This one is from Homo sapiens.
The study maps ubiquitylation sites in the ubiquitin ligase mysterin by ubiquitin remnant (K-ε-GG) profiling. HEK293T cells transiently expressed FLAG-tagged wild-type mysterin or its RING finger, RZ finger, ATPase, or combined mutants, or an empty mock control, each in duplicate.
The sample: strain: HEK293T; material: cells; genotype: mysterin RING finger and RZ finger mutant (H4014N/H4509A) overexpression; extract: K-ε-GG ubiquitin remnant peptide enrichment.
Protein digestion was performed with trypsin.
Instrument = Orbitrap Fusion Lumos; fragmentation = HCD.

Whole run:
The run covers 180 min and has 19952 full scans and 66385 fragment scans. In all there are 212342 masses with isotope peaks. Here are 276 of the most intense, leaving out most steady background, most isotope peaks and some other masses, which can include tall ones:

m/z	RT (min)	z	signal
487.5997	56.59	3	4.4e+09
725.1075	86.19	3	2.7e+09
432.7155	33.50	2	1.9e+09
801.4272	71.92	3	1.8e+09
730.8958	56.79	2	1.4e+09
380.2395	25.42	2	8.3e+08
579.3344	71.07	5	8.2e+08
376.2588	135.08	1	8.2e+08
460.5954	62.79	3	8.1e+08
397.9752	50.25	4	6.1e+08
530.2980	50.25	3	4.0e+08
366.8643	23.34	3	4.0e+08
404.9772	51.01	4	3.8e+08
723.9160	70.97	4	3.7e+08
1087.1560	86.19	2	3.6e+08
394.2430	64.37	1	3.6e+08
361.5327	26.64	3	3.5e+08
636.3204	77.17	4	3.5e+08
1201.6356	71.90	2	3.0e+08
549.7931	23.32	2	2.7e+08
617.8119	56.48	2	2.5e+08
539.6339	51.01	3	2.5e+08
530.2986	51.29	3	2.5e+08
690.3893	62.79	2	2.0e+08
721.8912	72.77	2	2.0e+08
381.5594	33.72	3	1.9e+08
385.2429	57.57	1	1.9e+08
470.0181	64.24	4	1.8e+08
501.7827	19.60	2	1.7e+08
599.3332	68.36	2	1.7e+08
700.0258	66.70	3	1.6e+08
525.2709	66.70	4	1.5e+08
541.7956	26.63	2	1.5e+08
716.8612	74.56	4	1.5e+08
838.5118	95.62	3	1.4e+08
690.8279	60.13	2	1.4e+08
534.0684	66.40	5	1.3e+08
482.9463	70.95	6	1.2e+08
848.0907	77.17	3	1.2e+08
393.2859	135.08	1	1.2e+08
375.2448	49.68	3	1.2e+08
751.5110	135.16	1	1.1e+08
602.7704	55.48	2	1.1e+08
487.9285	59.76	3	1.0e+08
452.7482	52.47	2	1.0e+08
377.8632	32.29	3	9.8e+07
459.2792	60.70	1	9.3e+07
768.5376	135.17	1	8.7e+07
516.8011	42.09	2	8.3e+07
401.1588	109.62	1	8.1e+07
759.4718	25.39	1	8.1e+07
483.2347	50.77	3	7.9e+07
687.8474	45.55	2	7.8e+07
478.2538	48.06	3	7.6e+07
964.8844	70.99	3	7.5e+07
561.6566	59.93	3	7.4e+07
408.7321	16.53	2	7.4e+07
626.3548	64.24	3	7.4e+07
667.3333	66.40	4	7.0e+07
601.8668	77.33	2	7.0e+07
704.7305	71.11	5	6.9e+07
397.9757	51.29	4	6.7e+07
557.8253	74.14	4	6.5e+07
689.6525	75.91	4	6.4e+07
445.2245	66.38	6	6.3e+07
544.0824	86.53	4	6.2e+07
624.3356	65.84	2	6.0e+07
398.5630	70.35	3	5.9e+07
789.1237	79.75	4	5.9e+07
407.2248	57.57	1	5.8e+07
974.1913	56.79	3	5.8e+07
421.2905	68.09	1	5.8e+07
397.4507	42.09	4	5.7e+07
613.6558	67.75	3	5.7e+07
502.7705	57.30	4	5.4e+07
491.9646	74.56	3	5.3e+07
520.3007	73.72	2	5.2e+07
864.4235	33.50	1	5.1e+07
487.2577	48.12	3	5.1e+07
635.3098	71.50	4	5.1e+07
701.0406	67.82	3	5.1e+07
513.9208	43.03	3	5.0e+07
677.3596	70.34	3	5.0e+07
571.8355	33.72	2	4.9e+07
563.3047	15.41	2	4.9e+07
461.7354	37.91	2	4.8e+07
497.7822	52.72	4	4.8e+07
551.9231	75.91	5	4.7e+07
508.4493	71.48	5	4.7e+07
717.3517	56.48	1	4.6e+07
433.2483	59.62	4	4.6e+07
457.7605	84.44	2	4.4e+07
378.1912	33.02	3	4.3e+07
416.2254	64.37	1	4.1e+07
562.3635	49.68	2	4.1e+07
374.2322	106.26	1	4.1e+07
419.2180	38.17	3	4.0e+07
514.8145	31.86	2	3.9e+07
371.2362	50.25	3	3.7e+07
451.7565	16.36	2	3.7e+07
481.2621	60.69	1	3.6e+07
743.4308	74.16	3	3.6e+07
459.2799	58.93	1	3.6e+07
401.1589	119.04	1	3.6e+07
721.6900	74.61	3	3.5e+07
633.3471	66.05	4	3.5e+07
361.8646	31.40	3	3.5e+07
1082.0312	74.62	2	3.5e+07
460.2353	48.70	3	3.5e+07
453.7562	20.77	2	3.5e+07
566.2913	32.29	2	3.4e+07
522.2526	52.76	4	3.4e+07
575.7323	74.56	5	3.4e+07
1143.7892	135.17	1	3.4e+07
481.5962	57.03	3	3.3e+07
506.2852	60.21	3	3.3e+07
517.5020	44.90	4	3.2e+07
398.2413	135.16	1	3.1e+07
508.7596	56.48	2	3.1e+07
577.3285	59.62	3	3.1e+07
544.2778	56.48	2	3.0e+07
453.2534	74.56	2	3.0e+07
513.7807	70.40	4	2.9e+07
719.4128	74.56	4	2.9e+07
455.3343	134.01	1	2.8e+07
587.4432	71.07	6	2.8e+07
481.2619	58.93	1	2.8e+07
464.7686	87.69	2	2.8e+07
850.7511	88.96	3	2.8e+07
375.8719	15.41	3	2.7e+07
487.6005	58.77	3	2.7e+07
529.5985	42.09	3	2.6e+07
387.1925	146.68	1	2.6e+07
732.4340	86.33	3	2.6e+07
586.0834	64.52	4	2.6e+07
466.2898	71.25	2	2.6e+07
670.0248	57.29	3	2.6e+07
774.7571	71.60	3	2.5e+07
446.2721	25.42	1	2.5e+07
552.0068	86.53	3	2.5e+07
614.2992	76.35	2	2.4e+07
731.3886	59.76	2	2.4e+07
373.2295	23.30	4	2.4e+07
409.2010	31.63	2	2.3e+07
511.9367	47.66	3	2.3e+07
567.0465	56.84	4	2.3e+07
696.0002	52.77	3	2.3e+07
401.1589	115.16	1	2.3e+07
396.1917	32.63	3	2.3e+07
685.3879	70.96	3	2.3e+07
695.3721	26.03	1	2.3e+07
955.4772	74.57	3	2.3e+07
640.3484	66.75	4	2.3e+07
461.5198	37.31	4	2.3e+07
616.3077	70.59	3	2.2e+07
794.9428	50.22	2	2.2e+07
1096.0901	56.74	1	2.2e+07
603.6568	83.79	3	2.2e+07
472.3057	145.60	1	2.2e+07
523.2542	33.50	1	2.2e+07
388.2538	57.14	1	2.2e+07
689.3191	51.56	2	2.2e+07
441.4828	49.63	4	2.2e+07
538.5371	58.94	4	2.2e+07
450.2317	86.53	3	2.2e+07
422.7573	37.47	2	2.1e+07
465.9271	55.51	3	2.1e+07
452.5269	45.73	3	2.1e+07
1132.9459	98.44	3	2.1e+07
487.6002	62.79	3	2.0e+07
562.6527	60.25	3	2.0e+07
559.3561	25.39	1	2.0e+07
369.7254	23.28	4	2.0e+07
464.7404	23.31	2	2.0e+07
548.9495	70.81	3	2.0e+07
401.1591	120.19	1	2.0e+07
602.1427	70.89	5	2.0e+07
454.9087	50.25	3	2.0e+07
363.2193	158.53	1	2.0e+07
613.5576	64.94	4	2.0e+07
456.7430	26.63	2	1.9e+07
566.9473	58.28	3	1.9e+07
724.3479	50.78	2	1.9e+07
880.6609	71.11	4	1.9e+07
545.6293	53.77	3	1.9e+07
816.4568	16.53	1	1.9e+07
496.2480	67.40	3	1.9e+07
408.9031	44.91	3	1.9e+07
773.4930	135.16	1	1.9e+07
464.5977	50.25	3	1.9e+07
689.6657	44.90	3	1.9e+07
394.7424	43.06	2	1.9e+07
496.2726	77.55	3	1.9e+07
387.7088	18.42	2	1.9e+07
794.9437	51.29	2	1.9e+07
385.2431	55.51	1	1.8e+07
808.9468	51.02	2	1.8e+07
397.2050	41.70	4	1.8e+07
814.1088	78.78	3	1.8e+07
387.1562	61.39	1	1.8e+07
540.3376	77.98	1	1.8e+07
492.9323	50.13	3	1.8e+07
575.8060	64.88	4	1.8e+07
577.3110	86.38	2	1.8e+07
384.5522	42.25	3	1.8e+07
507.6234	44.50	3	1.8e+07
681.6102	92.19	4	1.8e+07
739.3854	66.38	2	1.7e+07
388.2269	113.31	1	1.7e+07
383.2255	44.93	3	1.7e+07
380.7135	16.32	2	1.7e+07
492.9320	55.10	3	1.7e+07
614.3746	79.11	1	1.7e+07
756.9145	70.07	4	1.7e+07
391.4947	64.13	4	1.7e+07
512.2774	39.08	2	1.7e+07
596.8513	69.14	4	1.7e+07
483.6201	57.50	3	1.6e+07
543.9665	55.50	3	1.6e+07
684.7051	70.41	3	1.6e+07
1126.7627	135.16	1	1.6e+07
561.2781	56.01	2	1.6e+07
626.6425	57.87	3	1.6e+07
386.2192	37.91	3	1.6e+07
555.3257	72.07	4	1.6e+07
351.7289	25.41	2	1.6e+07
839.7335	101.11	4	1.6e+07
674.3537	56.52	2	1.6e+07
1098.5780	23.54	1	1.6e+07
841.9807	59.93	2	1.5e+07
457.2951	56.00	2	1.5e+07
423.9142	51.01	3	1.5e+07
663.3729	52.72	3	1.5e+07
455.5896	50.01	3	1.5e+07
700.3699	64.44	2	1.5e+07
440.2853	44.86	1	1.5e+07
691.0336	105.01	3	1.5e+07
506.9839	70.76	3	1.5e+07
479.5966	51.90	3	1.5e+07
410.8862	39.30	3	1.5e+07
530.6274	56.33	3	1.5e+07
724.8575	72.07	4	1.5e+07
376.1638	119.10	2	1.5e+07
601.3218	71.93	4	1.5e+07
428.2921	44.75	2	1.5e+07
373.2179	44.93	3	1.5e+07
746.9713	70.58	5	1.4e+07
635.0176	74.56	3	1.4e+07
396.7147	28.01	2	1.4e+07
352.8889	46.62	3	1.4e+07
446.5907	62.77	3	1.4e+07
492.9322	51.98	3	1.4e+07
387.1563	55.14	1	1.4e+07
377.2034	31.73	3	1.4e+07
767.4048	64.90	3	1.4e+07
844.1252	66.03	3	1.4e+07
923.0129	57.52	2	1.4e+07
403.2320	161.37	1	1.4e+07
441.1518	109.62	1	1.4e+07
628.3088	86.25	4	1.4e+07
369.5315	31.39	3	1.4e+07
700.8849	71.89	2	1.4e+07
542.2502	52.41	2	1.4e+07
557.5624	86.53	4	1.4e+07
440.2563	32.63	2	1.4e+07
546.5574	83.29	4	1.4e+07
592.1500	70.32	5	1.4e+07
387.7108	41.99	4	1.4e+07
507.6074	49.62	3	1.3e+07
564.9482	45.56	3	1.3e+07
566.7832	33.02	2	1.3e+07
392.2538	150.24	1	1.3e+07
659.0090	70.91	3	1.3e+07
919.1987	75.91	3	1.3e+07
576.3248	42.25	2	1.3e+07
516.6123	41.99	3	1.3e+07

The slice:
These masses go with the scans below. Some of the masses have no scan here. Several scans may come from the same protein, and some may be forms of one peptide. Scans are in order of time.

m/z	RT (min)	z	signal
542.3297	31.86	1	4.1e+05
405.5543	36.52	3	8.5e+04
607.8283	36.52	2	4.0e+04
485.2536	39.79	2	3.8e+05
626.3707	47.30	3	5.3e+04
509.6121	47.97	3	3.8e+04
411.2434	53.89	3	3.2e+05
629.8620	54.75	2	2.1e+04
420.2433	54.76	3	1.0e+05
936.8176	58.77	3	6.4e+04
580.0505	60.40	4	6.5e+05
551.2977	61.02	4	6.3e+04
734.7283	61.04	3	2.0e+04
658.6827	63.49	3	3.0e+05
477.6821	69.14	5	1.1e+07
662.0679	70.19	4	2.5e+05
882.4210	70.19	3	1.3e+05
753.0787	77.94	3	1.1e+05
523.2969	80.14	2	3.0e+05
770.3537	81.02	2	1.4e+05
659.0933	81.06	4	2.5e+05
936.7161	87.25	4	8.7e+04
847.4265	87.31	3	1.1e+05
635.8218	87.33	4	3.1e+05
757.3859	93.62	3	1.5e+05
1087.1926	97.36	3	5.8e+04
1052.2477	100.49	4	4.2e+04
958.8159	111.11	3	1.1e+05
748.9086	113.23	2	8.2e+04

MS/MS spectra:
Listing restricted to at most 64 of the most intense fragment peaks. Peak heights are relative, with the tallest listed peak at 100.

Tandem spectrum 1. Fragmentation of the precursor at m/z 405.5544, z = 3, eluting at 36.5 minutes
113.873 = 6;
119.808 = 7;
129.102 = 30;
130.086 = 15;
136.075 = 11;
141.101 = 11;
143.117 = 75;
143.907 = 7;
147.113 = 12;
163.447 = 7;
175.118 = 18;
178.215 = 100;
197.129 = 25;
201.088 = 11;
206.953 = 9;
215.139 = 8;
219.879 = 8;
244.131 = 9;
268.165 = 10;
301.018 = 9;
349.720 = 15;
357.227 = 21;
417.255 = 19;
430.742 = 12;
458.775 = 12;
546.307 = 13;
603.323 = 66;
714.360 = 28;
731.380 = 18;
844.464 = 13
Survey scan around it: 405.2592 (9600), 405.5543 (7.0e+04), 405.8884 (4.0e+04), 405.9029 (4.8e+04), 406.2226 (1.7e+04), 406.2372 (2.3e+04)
Suggested sequence: AVEALQGEK[GG]R
Posterior probability: 0.99
From: Mitotic checkpoint serine/threonine-protein kinase BUB1 beta (BUB1B, O60566)
Fragment assignments: 175.118 = y1 | 417.255 = y2 | 546.307 = y3 | 603.323 = y4 | 731.380 = y5 | 844.464 = y6 | 714.360 = y5-NH3 | 143.117 = a2 | 201.088 = internal-EA

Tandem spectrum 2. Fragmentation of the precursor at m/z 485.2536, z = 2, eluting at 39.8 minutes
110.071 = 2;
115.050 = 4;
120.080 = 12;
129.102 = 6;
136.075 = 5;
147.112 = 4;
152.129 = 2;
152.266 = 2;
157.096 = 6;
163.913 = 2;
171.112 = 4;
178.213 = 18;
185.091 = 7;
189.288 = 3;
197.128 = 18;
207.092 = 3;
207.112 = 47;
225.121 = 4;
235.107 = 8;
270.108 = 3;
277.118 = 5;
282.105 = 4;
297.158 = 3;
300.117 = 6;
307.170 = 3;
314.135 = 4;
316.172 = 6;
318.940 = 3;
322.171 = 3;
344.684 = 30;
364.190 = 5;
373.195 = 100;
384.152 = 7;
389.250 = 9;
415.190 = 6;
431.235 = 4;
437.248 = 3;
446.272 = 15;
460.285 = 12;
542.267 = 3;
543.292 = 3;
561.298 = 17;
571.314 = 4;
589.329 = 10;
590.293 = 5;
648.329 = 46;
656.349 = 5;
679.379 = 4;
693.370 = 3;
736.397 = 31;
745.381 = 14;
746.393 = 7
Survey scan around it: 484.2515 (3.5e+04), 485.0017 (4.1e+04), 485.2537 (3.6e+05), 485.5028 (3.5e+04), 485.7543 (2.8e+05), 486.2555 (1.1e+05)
Suggested sequence: [Gln->pyro-Glu]-QLPSDGK[GG]K
Posterior probability: 0.98
From: ATP-binding cassette sub-family C member 4 (ABCC4, O15439)
Fragment assignments: 147.112 = y1 | 389.250 = y2 | 446.272 = y3 | 561.298 = y4 | 648.329 = y5 | 745.381 = y6 | 373.195 = y6²⁺ | 225.121 = b2 | 322.171 = b3 | 129.102 = y1-H2O | 543.292 = y4-H2O | 364.190 = y6-H2O²⁺ | 207.112 = b2-H2O | 197.128 = a2 | 157.096 = internal-PS-CO | 185.091 = internal-PS | 282.105 = internal-PSD-H2O | 300.117 = internal-PSD | 415.190 = internal-DGK[GG]

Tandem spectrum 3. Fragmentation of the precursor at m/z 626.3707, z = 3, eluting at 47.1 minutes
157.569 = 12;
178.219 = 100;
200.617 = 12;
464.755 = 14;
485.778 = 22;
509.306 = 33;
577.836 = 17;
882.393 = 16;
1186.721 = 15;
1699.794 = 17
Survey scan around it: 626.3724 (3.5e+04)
Suggested sequence: RGSKGK[GG]LEAIITPPPAK
Posterior probability: 0.30
Alternative assignments: RGSK[GG]GKLEAIITPPPAK [0.30]
From: Core histone macro-H2A.1 (MACROH2A1, O75367), if the peptide is right
Fragment assignments (top candidate): 509.306 = y5 | 485.778 = b8²⁺ | 577.836 = b10²⁺

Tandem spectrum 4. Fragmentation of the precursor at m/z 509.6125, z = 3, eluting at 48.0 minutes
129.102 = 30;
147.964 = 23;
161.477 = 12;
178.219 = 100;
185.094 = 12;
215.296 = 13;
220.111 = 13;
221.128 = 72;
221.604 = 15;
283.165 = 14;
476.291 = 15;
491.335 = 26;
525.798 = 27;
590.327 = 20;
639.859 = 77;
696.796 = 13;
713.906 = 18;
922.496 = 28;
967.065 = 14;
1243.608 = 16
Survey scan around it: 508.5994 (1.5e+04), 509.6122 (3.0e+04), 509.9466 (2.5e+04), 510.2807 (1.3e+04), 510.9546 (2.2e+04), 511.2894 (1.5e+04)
Suggested sequence: TFVEKYEK[GG]QIK
Posterior probability: 0.70
Alternative assignments: TFVEKYEKQIK[GG] [0.15]
From: Hsp90 co-chaperone Cdc37 (CDC37, Q16543)
Fragment assignments (top candidate): 922.496 = y6 | 525.798 = y7²⁺ | 590.327 = y8²⁺ | 639.859 = y9²⁺ | 129.102 = y1-H2O | 221.128 = a2

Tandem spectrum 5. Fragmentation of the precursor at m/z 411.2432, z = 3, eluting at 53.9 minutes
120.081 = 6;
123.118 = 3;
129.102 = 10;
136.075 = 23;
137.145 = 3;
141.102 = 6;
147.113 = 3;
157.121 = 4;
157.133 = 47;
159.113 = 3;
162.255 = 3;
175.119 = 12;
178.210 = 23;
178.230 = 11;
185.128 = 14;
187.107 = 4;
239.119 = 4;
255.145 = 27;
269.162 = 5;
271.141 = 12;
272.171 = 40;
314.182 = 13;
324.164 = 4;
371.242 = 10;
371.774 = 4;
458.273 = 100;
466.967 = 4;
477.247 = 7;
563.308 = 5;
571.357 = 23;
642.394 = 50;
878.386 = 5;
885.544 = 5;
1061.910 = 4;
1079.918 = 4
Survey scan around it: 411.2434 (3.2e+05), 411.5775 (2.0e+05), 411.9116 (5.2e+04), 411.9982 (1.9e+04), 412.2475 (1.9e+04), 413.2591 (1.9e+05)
Suggested sequence: ALYK[GG]AISVPR
Posterior probability: 0.99
From: Desmoplakin (DSP, P15924)
Fragment assignments: 175.119 = y1 | 272.171 = y2 | 371.242 = y3 | 458.273 = y4 | 571.357 = y5 | 642.394 = y6 | 185.128 = b2 | 255.145 = y2-NH3 | 157.133 = a2 | 159.113 = internal-SV-CO | 187.107 = internal-SV | 314.182 = internal-K[GG]A | 477.247 = internal-YK[GG]A | 136.075 = immonium Y

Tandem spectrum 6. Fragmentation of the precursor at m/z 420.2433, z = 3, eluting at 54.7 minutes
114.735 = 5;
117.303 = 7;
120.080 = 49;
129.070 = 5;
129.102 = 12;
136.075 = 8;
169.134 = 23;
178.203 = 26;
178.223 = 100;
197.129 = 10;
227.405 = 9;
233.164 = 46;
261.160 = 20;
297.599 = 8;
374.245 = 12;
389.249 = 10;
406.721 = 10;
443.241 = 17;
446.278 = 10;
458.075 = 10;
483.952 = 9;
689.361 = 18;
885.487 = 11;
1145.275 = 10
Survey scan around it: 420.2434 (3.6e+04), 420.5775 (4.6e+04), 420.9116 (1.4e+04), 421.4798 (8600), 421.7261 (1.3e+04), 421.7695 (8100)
Suggested sequence: FILPVNEGK[GG]K
Posterior probability: 0.99
From: Ribosome maturation protein SBDS (SBDS, Q9Y3A5)
Fragment assignments: 389.249 = y2 | 446.278 = y3 | 689.361 = y5 | 885.487 = y7 | 443.241 = y7²⁺ | 261.160 = b2 | 374.245 = b3 | 129.102 = y1-H2O | 233.164 = a2 | 169.134 = internal-PV-CO | 197.129 = internal-PV | 120.080 = immonium F

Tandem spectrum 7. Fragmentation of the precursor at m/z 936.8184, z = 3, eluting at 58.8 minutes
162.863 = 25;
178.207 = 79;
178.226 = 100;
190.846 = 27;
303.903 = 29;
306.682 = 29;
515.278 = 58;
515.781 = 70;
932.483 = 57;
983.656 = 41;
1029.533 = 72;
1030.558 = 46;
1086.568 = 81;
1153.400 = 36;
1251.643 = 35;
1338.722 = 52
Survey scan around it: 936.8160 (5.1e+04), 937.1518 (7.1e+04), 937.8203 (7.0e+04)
Suggested sequence: AK[GG]AADRLPNLSSPSAEGPPGPPSGPAPR
Posterior probability: 0.60
From: Target of Myb1 membrane trafficking protein (TOM1, O60784), if the peptide is right
Fragment assignments: 932.483 = y10 | 1029.533 = y11 | 515.278 = y11²⁺ | 1086.568 = y12 | 1338.722 = b12 | 515.781 = y11²⁺ M+1

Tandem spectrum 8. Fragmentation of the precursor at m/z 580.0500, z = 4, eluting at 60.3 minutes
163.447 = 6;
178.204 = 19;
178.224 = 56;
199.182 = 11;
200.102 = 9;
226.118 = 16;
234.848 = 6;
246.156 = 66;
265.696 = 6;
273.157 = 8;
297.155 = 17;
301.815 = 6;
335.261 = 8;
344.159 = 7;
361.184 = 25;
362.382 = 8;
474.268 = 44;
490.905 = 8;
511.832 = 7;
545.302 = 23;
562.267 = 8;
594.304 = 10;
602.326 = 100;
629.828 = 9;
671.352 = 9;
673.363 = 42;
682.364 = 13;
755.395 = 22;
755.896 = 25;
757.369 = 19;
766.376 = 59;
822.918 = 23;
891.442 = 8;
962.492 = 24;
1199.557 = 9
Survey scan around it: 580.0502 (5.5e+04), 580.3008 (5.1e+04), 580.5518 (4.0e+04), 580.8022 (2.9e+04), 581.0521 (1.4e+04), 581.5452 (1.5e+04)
Suggested sequence: K[GG]EVKYEAPQATDGLAGALDAR
Posterior probability: 0.55
Alternative assignments: KEVK[GG]YEAPQATDGLAGALDAR [0.45]
From: Target of Myb1 membrane trafficking protein (TOM1, O60784)
Fragment assignments (top candidate): 246.156 = y2 | 361.184 = y3 | 474.268 = y4 | 545.302 = y5 | 273.157 = y5²⁺ | 602.326 = y6 | 673.363 = y7 | 891.442 = b6 | 962.492 = b7 | 594.304 = b9²⁺ | 629.828 = b10²⁺ | 766.376 = b13²⁺ | 822.918 = b14²⁺ | 344.159 = y3-NH3 | 671.352 = b11-H2O²⁺ | 757.369 = b13-H2O²⁺ | 200.102 = internal-QA | 226.118 = internal-PQ | 297.155 = internal-APQ

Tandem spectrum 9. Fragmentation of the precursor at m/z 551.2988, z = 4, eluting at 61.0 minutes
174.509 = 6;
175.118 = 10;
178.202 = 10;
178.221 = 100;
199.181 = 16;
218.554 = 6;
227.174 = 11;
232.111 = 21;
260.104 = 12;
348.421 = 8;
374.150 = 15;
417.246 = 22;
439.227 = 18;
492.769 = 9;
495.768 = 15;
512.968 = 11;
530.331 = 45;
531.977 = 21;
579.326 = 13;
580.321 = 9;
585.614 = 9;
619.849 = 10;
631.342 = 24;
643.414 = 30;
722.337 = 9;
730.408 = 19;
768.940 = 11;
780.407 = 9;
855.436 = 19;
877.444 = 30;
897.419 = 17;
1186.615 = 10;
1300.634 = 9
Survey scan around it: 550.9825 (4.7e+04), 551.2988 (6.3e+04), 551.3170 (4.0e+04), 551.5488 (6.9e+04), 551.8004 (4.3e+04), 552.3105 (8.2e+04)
Suggested sequence: C[Carbamidomethyl]VNPETK[GG]RPYTVILIER
Posterior probability: 0.90
From: Ribosome maturation protein SBDS (SBDS, Q9Y3A5)
Fragment assignments: 175.118 = y1 | 417.246 = y3 | 530.331 = y4 | 643.414 = y5 | 260.104 = b2 | 374.150 = b3 | 722.337 = b11-NH3²⁺ | 232.111 = a2

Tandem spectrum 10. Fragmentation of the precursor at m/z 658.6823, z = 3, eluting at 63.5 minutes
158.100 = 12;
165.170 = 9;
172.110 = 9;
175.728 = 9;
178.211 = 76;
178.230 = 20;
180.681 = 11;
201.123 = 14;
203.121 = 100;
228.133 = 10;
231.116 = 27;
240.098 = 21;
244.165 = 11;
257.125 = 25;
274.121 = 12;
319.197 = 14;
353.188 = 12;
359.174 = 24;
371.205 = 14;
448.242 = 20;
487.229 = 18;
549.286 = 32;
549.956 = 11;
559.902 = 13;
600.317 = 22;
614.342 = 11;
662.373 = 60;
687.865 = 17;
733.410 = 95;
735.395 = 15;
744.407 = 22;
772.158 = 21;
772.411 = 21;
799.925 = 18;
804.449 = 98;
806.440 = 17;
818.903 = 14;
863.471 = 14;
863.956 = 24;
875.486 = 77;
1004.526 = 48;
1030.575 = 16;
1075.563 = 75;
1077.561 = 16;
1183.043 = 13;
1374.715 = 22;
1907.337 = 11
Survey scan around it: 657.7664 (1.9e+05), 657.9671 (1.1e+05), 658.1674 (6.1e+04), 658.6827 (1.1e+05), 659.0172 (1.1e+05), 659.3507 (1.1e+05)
Suggested sequence: MVQQLGK[GG]AEAAALTETAK
Posterior probability: 0.99
From: ATP-binding cassette sub-family C member 4 (ABCC4, O15439)
Fragment assignments: 319.197 = y3 | 448.242 = y4 | 549.286 = y5 | 662.373 = y6 | 733.410 = y7 | 804.449 = y8 | 875.486 = y9 | 1004.526 = y10 | 1075.563 = y11 | 1374.715 = y13 | 687.865 = y13²⁺ | 744.407 = y14²⁺ | 231.116 = b2 | 359.174 = b3 | 487.229 = b4 | 600.317 = b5 | 201.123 = y2-NH3 | 735.395 = y14-H2O²⁺ | 799.925 = y15-NH3²⁺ | 863.956 = y16-NH3²⁺ | 203.121 = a2 | 228.133 = internal-VQ | 257.125 = internal-QQ | 371.205 = internal-GK[GG]A

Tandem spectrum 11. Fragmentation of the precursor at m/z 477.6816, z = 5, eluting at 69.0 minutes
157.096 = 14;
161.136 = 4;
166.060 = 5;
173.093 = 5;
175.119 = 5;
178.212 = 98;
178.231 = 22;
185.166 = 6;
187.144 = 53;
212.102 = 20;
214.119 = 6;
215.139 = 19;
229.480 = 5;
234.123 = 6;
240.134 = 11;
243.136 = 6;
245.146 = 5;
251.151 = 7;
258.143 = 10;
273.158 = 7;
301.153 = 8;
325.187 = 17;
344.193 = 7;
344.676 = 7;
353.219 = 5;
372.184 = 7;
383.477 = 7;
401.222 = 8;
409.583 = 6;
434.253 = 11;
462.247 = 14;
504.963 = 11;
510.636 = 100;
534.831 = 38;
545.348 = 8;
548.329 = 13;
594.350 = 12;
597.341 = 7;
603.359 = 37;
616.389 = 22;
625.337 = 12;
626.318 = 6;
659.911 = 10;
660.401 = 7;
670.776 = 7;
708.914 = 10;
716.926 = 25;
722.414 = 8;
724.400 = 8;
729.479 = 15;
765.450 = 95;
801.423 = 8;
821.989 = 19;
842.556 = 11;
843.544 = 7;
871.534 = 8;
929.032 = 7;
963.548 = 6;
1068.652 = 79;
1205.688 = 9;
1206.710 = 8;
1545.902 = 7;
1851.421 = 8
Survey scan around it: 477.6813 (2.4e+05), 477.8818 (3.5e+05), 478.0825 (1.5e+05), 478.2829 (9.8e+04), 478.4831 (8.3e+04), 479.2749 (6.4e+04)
Suggested sequence: GVTIASGGVLPNIHPELLAK[GG]KR
Posterior probability: 0.65
Alternative assignments: GVTIASGGVLPNIHPELLAKK[GG]R [0.30]
From: Core histone macro-H2A.1 (MACROH2A1, O75367)
Fragment assignments (top candidate): 175.119 = y1 | 545.348 = y3 | 616.389 = y4 | 729.479 = y5 | 842.556 = y6 | 1068.652 = y8 | 534.831 = y8²⁺ | 1205.688 = y9 | 603.359 = y9²⁺ | 659.911 = y10²⁺ | 716.926 = y11²⁺ | 765.450 = y12²⁺ | 510.636 = y12³⁺ | 821.989 = y13²⁺ | 548.329 = y13³⁺ | 871.534 = y14²⁺ | 157.096 = b2 | 258.143 = b3 | 594.350 = y9-H2O²⁺ | 963.548 = y17-NH3²⁺ | 240.134 = b3-H2O | 353.219 = b4-H2O | 625.337 = b8-H2O | 724.400 = b9-H2O | 187.144 = internal-TI-CO | 212.102 = internal-PN | 214.119 = internal-GGV | 215.139 = internal-TI | 243.136 = internal-EL | 251.151 = internal-IH | 301.153 = internal-SGGV | 325.187 = internal-LPN | 462.247 = internal-PNIH

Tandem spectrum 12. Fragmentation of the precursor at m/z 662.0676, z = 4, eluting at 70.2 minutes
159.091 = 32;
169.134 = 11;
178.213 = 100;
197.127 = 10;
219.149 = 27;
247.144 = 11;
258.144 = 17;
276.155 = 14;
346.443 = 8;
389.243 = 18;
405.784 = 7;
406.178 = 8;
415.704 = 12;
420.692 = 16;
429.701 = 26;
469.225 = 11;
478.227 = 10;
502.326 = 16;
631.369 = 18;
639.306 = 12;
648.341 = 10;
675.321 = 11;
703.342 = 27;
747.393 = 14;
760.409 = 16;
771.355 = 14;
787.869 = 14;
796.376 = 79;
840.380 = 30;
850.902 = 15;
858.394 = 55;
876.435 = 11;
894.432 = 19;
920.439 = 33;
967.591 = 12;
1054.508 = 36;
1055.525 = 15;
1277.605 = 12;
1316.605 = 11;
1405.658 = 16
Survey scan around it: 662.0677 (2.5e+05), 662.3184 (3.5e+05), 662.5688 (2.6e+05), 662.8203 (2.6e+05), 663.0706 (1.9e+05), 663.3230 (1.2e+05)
Suggested sequence: FVIHC[Carbamidomethyl]NSPVWGADK[GG]C[Carbamidomethyl]EELLEK
Posterior probability: 0.99
From: Core histone macro-H2A.1 (MACROH2A1, O75367)
Fragment assignments: 276.155 = y2 | 389.243 = y3 | 502.326 = y4 | 631.369 = y5 | 760.409 = y6 | 920.439 = y7 | 1277.605 = y9 | 639.306 = y9²⁺ | 1405.658 = y11 | 703.342 = y11²⁺ | 469.225 = y11³⁺ | 796.376 = y12²⁺ | 894.432 = y14²⁺ | 247.144 = b2 | 771.355 = b6 | 858.394 = b7 | 429.701 = b7²⁺ | 478.227 = b8²⁺ | 1054.508 = b9 | 258.144 = y2-H2O | 787.869 = y12-NH3²⁺ | 840.380 = b7-H2O | 420.692 = b7-H2O²⁺ | 219.149 = a2 | 169.134 = internal-PV-CO | 197.127 = internal-PV | 159.091 = immonium W

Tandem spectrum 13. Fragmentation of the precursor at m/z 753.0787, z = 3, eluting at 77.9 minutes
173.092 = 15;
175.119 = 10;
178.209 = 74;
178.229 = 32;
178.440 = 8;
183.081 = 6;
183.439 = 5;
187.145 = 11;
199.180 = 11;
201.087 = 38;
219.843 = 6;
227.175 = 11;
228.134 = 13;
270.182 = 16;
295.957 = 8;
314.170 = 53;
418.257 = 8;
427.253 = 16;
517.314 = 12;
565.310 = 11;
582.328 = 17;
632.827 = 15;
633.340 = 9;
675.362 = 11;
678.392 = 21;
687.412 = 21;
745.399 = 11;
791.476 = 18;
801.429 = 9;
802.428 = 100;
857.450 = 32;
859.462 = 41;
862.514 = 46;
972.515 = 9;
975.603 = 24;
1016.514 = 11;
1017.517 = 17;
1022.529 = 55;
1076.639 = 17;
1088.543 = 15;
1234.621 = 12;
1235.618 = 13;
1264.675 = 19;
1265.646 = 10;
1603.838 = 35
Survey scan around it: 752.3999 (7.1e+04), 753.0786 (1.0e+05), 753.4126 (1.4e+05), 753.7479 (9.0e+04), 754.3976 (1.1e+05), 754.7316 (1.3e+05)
Suggested sequence: AELIVQPELK[GG]YGDGIQLTR
Posterior probability: 0.99
From: Desmoplakin (DSP, P15924)
Fragment assignments: 175.119 = y1 | 517.314 = y4 | 687.412 = y6 | 802.428 = y7 | 859.462 = y8 | 1022.529 = y9 | 1264.675 = y10 | 632.827 = y10²⁺ | 1603.838 = y13 | 972.515 = y16²⁺ | 201.087 = b2 | 314.170 = b3 | 427.253 = b4 | 745.399 = y12-NH3²⁺ | 857.450 = y14-H2O²⁺ | 173.092 = a2 | 199.180 = internal-LI-CO | 227.175 = internal-LI | 228.134 = internal-VQ | 582.328 = internal-PELK[GG]

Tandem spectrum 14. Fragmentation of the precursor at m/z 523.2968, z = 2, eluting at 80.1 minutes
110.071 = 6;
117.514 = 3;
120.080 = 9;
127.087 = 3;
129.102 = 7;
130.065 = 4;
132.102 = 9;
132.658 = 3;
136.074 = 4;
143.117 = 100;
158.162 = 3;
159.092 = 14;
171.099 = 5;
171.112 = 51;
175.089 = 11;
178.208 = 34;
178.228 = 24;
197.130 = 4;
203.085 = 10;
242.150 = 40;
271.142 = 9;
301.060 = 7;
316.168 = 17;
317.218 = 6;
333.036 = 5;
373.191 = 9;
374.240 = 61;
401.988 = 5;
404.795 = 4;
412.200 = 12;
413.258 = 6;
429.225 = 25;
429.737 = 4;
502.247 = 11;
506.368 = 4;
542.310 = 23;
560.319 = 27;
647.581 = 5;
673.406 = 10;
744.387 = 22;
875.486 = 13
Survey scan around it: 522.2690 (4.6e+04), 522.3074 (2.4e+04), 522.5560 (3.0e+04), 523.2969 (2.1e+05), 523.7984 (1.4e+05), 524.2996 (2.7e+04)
Suggested sequence: AVAMLWK[GG]L
Posterior probability: 0.99
From: Succinate dehydrogenase [ubiquinone] cytochrome b small subunit, mitochondrial (SDHD, O14521)
Fragment assignments: 132.102 = y1 | 374.240 = y2 | 560.319 = y3 | 673.406 = y4 | 875.486 = y6 | 171.112 = b2 | 242.150 = b3 | 373.191 = b4 | 542.310 = y3-H2O | 429.737 = y6-NH3²⁺ | 143.117 = a2 | 175.089 = internal-AM-CO | 203.085 = internal-AM | 316.168 = internal-AML | 429.225 = internal-WK[GG] | 502.247 = internal-AMLW | 159.092 = immonium W

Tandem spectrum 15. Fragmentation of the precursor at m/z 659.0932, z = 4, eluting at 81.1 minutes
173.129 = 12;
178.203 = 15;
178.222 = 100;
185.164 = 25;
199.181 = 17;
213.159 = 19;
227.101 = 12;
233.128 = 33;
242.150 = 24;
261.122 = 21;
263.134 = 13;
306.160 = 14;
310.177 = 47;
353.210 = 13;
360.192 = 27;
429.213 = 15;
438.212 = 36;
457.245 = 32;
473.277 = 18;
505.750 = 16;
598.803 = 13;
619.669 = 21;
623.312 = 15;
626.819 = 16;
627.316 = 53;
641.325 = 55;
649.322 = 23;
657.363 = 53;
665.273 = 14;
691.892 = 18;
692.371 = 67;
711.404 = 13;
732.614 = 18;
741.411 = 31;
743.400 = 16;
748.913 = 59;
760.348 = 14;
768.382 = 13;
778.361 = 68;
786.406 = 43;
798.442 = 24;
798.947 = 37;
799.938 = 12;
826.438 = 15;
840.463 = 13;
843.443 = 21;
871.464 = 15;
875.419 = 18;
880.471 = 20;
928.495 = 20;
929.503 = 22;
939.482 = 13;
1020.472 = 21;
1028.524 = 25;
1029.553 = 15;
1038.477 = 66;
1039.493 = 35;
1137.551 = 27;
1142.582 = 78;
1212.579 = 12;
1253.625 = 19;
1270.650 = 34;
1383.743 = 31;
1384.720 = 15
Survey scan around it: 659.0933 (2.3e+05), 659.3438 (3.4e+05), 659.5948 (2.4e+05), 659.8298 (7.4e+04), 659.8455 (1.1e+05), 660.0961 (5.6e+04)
Suggested sequence: LKEYDEPYVLLQNK[GG]ESLFYK
Posterior probability: 0.99
From: ATP-binding cassette sub-family C member 4 (ABCC4, O15439)
Fragment assignments: 310.177 = y2 | 457.245 = y3 | 657.363 = y5 | 786.406 = y6 | 1142.582 = y8 | 1270.650 = y9 | 1383.743 = y10 | 692.371 = y10²⁺ | 748.913 = y11²⁺ | 798.442 = y12²⁺ | 928.495 = y14²⁺ | 598.803 = y18⁴⁺ | 649.322 = b5 | 778.361 = b6 | 875.419 = b7 | 438.212 = b7²⁺ | 1038.477 = b8 | 1137.551 = b9 | 1253.625 = y9-NH3 | 626.819 = y9-H2O²⁺ | 627.316 = y9-NH3²⁺ | 871.464 = y13-NH3²⁺ | 760.348 = b6-H2O | 429.213 = b7-H2O²⁺ | 1020.472 = b8-H2O | 185.164 = internal-VL-CO | 213.159 = internal-VL | 227.101 = internal-EP | 233.128 = internal-PY-CO | 242.150 = internal-LQ | 261.122 = internal-PY | 360.192 = internal-PYV | 473.277 = internal-PYVL | 798.947 = y12²⁺ M+1

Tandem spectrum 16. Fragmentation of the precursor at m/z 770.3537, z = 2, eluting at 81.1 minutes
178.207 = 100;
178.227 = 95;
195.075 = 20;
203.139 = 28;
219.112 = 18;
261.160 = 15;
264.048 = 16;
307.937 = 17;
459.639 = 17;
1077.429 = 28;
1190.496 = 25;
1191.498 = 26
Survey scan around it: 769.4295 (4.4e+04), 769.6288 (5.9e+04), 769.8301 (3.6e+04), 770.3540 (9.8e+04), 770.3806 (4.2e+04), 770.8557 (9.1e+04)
Suggested sequence: TQEK[GG]DDDMLFAL
Posterior probability: 0.90
From: Target of Myb1 membrane trafficking protein (TOM1, O60784)
Fragment assignments: 203.139 = y2 | 1077.429 = b8 | 1190.496 = b9 | 1191.498 = b9 M+1

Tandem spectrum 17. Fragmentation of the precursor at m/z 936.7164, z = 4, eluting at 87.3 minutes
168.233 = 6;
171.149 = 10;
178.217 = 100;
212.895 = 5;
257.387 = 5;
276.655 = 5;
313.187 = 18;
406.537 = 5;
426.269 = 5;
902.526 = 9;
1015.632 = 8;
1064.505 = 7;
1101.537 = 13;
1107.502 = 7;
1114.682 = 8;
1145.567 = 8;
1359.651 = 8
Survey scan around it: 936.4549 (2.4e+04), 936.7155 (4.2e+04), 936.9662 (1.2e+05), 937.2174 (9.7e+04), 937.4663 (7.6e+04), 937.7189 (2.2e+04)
Suggested sequence: VVNIEGVDSNMC[Carbamidomethyl]C[Carbamidomethyl]GTHVSNLSDLQVIK[GG]ILGTEK
Posterior probability: 0.55
From: Alanyl-tRNA editing protein Aarsd1 (AARSD1, Q9BTE6), if the peptide is right
Fragment assignments: 902.526 = y7 | 1015.632 = y8 | 1114.682 = y9 | 313.187 = b3 | 426.269 = b4 | 171.149 = a2

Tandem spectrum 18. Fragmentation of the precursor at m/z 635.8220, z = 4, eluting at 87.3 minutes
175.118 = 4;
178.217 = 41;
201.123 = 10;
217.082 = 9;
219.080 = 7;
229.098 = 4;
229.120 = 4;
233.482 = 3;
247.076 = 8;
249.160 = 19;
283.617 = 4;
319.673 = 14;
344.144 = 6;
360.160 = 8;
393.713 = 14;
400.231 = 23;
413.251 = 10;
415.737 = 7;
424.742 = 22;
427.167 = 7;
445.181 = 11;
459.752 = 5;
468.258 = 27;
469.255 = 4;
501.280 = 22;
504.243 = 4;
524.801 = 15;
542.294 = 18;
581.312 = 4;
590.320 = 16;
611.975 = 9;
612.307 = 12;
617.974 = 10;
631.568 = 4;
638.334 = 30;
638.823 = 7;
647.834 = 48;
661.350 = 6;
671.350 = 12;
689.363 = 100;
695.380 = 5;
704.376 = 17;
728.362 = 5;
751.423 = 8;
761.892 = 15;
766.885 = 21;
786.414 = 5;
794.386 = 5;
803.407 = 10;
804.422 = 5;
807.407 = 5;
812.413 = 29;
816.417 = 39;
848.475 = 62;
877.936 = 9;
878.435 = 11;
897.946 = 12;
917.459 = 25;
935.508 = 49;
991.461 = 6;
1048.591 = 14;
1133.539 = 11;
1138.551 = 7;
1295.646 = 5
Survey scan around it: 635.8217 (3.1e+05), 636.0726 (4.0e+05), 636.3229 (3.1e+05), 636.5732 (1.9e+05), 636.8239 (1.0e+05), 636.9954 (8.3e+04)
Suggested sequence: K[GG]GLEFPMTDLDMLSPIHTPQR
Posterior probability: 0.99
From: Target of Myb1 membrane trafficking protein (TOM1, O60784)
Fragment assignments: 175.118 = y1 | 400.231 = y3 | 501.280 = y4 | 638.334 = y5 | 319.673 = y5²⁺ | 751.423 = y6 | 848.475 = y7 | 424.742 = y7²⁺ | 935.508 = y8 | 468.258 = y8²⁺ | 1048.591 = y9 | 524.801 = y9²⁺ | 590.320 = y10²⁺ | 647.834 = y11²⁺ | 704.376 = y12²⁺ | 761.892 = y13²⁺ | 812.413 = y14²⁺ | 877.936 = y15²⁺ | 617.974 = y16³⁺ | 413.251 = b3 | 542.294 = b4 | 689.363 = b5 | 786.414 = b6 | 393.713 = b6²⁺ | 917.459 = b7 | 1133.539 = b9 | 415.737 = y7-H2O²⁺ | 581.312 = y10-H2O²⁺ | 638.823 = y11-H2O²⁺ | 803.407 = y14-H2O²⁺ | 671.350 = b5-H2O | 794.386 = b13-H2O²⁺ | 631.568 = parent-NH3⁴⁺ | 201.123 = internal-LS | 217.082 = internal-TD | 219.080 = internal-DM-CO | 229.120 = internal-DL | 247.076 = internal-DM | 344.144 = internal-DLD | 360.160 = internal-LDM | 878.435 = y15²⁺ M+1

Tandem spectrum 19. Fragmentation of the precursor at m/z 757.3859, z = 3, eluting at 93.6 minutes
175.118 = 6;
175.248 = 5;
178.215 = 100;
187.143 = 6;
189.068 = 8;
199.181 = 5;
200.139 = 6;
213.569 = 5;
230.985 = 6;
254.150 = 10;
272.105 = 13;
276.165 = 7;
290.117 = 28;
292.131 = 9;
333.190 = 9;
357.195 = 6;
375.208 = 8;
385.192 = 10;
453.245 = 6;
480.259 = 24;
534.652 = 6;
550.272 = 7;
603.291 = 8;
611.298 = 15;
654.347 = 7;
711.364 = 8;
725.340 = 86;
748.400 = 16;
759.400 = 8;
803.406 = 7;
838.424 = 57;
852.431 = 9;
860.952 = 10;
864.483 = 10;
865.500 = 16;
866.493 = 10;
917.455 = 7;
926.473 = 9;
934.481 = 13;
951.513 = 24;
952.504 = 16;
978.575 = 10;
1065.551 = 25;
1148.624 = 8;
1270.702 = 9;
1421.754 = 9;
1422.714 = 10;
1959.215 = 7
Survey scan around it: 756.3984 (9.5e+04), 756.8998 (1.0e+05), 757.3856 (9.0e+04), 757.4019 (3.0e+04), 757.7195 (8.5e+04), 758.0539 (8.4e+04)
Suggested sequence: MGTLFGELNK[GG]NLINMGFTR
Posterior probability: 0.99
From: Uncharacterized protein FAM241A (FAM241A, Q8N8J7)
Fragment assignments: 175.118 = y1 | 276.165 = y2 | 480.259 = y4 | 611.298 = y5 | 725.340 = y6 | 838.424 = y7 | 951.513 = y8 | 1065.551 = y9 | 654.347 = y10²⁺ | 1421.754 = y11 | 711.364 = y11²⁺ | 860.952 = y14²⁺ | 934.481 = y15²⁺ | 189.068 = b2 | 290.117 = b3 | 550.272 = b5 | 603.291 = b10²⁺ | 759.400 = y12-NH3²⁺ | 852.431 = y14-NH3²⁺ | 272.105 = b3-H2O | 385.192 = b4-H2O

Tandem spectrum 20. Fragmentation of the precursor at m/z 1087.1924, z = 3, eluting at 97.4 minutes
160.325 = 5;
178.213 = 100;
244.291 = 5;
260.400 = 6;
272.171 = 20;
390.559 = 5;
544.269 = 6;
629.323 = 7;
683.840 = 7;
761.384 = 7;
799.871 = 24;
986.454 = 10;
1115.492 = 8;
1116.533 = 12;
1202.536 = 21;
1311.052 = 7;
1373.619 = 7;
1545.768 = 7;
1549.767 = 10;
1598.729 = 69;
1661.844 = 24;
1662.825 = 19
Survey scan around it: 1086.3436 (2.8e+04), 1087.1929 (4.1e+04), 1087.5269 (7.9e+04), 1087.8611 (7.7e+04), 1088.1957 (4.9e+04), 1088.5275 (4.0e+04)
Suggested sequence: KFYLC[Carbamidomethyl]LFSGPSTFIPEGLSENQDEVEPR
Posterior probability: 0.90
From: 18S rRNA (guanine-N(7))-methyltransferase (BUD23, O43709)
Fragment assignments: 272.171 = y2 | 629.323 = y5 | 986.454 = y8 | 1115.492 = y9 | 1202.536 = y10 | 1598.729 = y14 | 799.871 = y14²⁺ | 1116.533 = b9 | 1661.844 = b14

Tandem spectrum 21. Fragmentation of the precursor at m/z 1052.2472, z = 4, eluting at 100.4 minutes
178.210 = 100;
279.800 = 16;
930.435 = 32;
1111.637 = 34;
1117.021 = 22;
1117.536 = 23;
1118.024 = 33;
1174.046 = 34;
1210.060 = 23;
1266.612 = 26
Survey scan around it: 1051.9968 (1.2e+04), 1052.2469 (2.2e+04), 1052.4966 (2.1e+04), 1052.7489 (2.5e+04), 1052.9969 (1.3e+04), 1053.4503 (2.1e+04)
Suggested sequence: IEK[GG]ATDGSLQSEDWALNMEIC[Carbamidomethyl]DIINETEEGPKDALR picked at isotope +1
Posterior probability: 0.55
From: Target of Myb1 membrane trafficking protein (TOM1, O60784), if the peptide is right
Fragment assignments: 930.435 = y16²⁺ | 1174.046 = y20²⁺ | 1117.021 = b19²⁺

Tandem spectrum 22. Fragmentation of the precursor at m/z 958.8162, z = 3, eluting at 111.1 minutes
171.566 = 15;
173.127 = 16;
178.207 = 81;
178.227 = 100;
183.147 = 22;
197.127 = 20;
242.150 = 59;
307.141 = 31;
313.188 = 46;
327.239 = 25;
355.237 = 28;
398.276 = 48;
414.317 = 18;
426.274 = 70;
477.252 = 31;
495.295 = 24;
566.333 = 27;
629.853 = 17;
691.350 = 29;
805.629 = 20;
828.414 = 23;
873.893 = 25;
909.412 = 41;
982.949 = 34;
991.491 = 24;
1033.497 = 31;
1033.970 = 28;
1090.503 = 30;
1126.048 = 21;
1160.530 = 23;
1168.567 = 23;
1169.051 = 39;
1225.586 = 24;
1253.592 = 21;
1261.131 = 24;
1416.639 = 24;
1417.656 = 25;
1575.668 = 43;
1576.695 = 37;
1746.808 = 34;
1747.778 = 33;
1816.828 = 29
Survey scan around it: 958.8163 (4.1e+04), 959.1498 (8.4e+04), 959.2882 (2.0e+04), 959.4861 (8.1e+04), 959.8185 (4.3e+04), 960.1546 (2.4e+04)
Suggested sequence: AGLLALSALTFAGLC[Carbamidomethyl]YFNYHDVGIC[Carbamidomethyl]K
Posterior probability: 0.90
From: Succinate dehydrogenase [ubiquinone] cytochrome b small subunit, mitochondrial (SDHD, O14521)
Fragment assignments: 307.141 = y2 | 477.252 = y4 | 691.350 = y6 | 828.414 = y7 | 991.491 = y8 | 1575.668 = y12 | 1816.828 = y15 | 1168.567 = y20²⁺ | 242.150 = b3 | 355.237 = b4 | 426.274 = b5 | 327.239 = a4 | 398.276 = a5

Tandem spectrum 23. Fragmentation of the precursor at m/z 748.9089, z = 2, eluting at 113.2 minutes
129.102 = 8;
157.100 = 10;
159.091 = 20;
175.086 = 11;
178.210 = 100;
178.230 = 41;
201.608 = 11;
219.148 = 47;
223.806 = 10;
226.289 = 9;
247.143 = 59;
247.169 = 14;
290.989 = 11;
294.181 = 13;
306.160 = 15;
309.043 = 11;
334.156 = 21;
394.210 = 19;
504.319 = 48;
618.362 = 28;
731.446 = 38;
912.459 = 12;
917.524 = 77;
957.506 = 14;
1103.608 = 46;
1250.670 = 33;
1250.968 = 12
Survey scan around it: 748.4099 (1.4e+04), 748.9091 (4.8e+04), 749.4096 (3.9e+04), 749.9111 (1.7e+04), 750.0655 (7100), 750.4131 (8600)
Suggested sequence: VFFWWLNPLFK
Posterior probability: 0.99
From: ATP-binding cassette sub-family C member 4 (ABCC4, O15439)
Fragment assignments: 294.181 = y2 | 504.319 = y4 | 618.362 = y5 | 731.446 = y6 | 917.524 = y7 | 1103.608 = y8 | 1250.670 = y9 | 247.143 = b2 | 394.210 = b3 | 129.102 = y1-H2O | 219.148 = a2 | 306.160 = internal-FW-CO | 334.156 = internal-FW | 159.091 = immonium W

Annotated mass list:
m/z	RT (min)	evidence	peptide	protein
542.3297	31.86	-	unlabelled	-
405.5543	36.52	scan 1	AVEALQGEK[GG]R	BUB1B
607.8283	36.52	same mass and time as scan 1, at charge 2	AVEALQGEK[GG]R	BUB1B
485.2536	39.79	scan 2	[Gln->pyro-Glu]-QLPSDGK[GG]K	ABCC4
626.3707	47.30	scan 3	RGSKGK[GG]LEAIITPPPAK (only a guess)	MACROH2A1, if the peptide is right
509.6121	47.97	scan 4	TFVEKYEK[GG]QIK (site uncertain)	CDC37
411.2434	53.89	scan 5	ALYK[GG]AISVPR	DSP
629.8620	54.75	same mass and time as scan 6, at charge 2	FILPVNEGK[GG]K	SBDS
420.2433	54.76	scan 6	FILPVNEGK[GG]K	SBDS
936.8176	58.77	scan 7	AK[GG]AADRLPNLSSPSAEGPPGPPSGPAPR (uncertain)	TOM1, if the peptide is right
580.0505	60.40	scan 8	K[GG]EVKYEAPQATDGLAGALDAR (site uncertain)	TOM1
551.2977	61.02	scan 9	C[Carbamidomethyl]VNPETK[GG]RPYTVILIER	SBDS
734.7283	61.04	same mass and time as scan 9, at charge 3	C[Carbamidomethyl]VNPETK[GG]RPYTVILIER	SBDS
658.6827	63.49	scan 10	MVQQLGK[GG]AEAAALTETAK	ABCC4
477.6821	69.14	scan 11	GVTIASGGVLPNIHPELLAK[GG]KR (site uncertain)	MACROH2A1
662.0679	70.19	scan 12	FVIHC[Carbamidomethyl]NSPVWGADK[GG]C[Carbamidomethyl]EELLEK	MACROH2A1
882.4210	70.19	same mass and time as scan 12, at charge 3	FVIHC[Carbamidomethyl]NSPVWGADK[GG]C[Carbamidomethyl]EELLEK	MACROH2A1
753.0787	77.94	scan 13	AELIVQPELK[GG]YGDGIQLTR	DSP
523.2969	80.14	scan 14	AVAMLWK[GG]L	SDHD
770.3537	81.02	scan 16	TQEK[GG]DDDMLFAL	TOM1
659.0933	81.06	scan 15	LKEYDEPYVLLQNK[GG]ESLFYK	ABCC4
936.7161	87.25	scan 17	VVNIEGVDSNMC[Carbamidomethyl]C[Carbamidomethyl]GTHVSNLSDLQVIK[GG]ILGTEK (uncertain)	AARSD1, if the peptide is right
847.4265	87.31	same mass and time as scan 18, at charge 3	K[GG]GLEFPMTDLDMLSPIHTPQR	TOM1
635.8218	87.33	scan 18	K[GG]GLEFPMTDLDMLSPIHTPQR	TOM1
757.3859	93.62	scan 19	MGTLFGELNK[GG]NLINMGFTR	FAM241A
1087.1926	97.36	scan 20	KFYLC[Carbamidomethyl]LFSGPSTFIPEGLSENQDEVEPR	BUD23
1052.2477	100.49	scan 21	IEK[GG]ATDGSLQSEDWALNMEIC[Carbamidomethyl]DIINETEEGPKDALR picked at isotope +1 (uncertain)	TOM1, if the peptide is right
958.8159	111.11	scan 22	AGLLALSALTFAGLC[Carbamidomethyl]YFNYHDVGIC[Carbamidomethyl]K	SDHD
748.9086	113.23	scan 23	VFFWWLNPLFK	ABCC4

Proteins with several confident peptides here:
- Scans 2, 10, 15 and 23: 4 peptides of ATP-binding cassette sub-family C member 4 (ABCC4, O15439). These scans cover residues 22-32, 401-408 and 1252-1289 of its 1325 residues.
- Scans 5 and 13: 2 peptides of Desmoplakin (DSP, P15924). These scans cover residues 85-103 and 151-160 of its 2871 residues.
- Scans 6 and 9: 2 peptides of Ribosome maturation protein SBDS (SBDS, Q9Y3A5). These scans cover residues 119-135 and 176-185 of its 250 residues.
- Scans 8, 16 and 18: 3 peptides of Target of Myb1 membrane trafficking protein (TOM1, O60784). These scans cover residues 147-167, 382-402 and 481-492 of its 492 residues. Scans 7 and 21 may belong here too.
- Scans 11 and 12: 2 peptides of Core histone macro-H2A.1 (MACROH2A1, O75367). These scans cover residues 97-118 and 269-289 of its 369 residues. Scan 3 may belong here too.
- Scans 14 and 22: 2 peptides of Succinate dehydrogenase [ubiquinone] cytochrome b small subunit, mitochondrial (SDHD, O14521). These scans cover residues 126-159 of its 159 residues.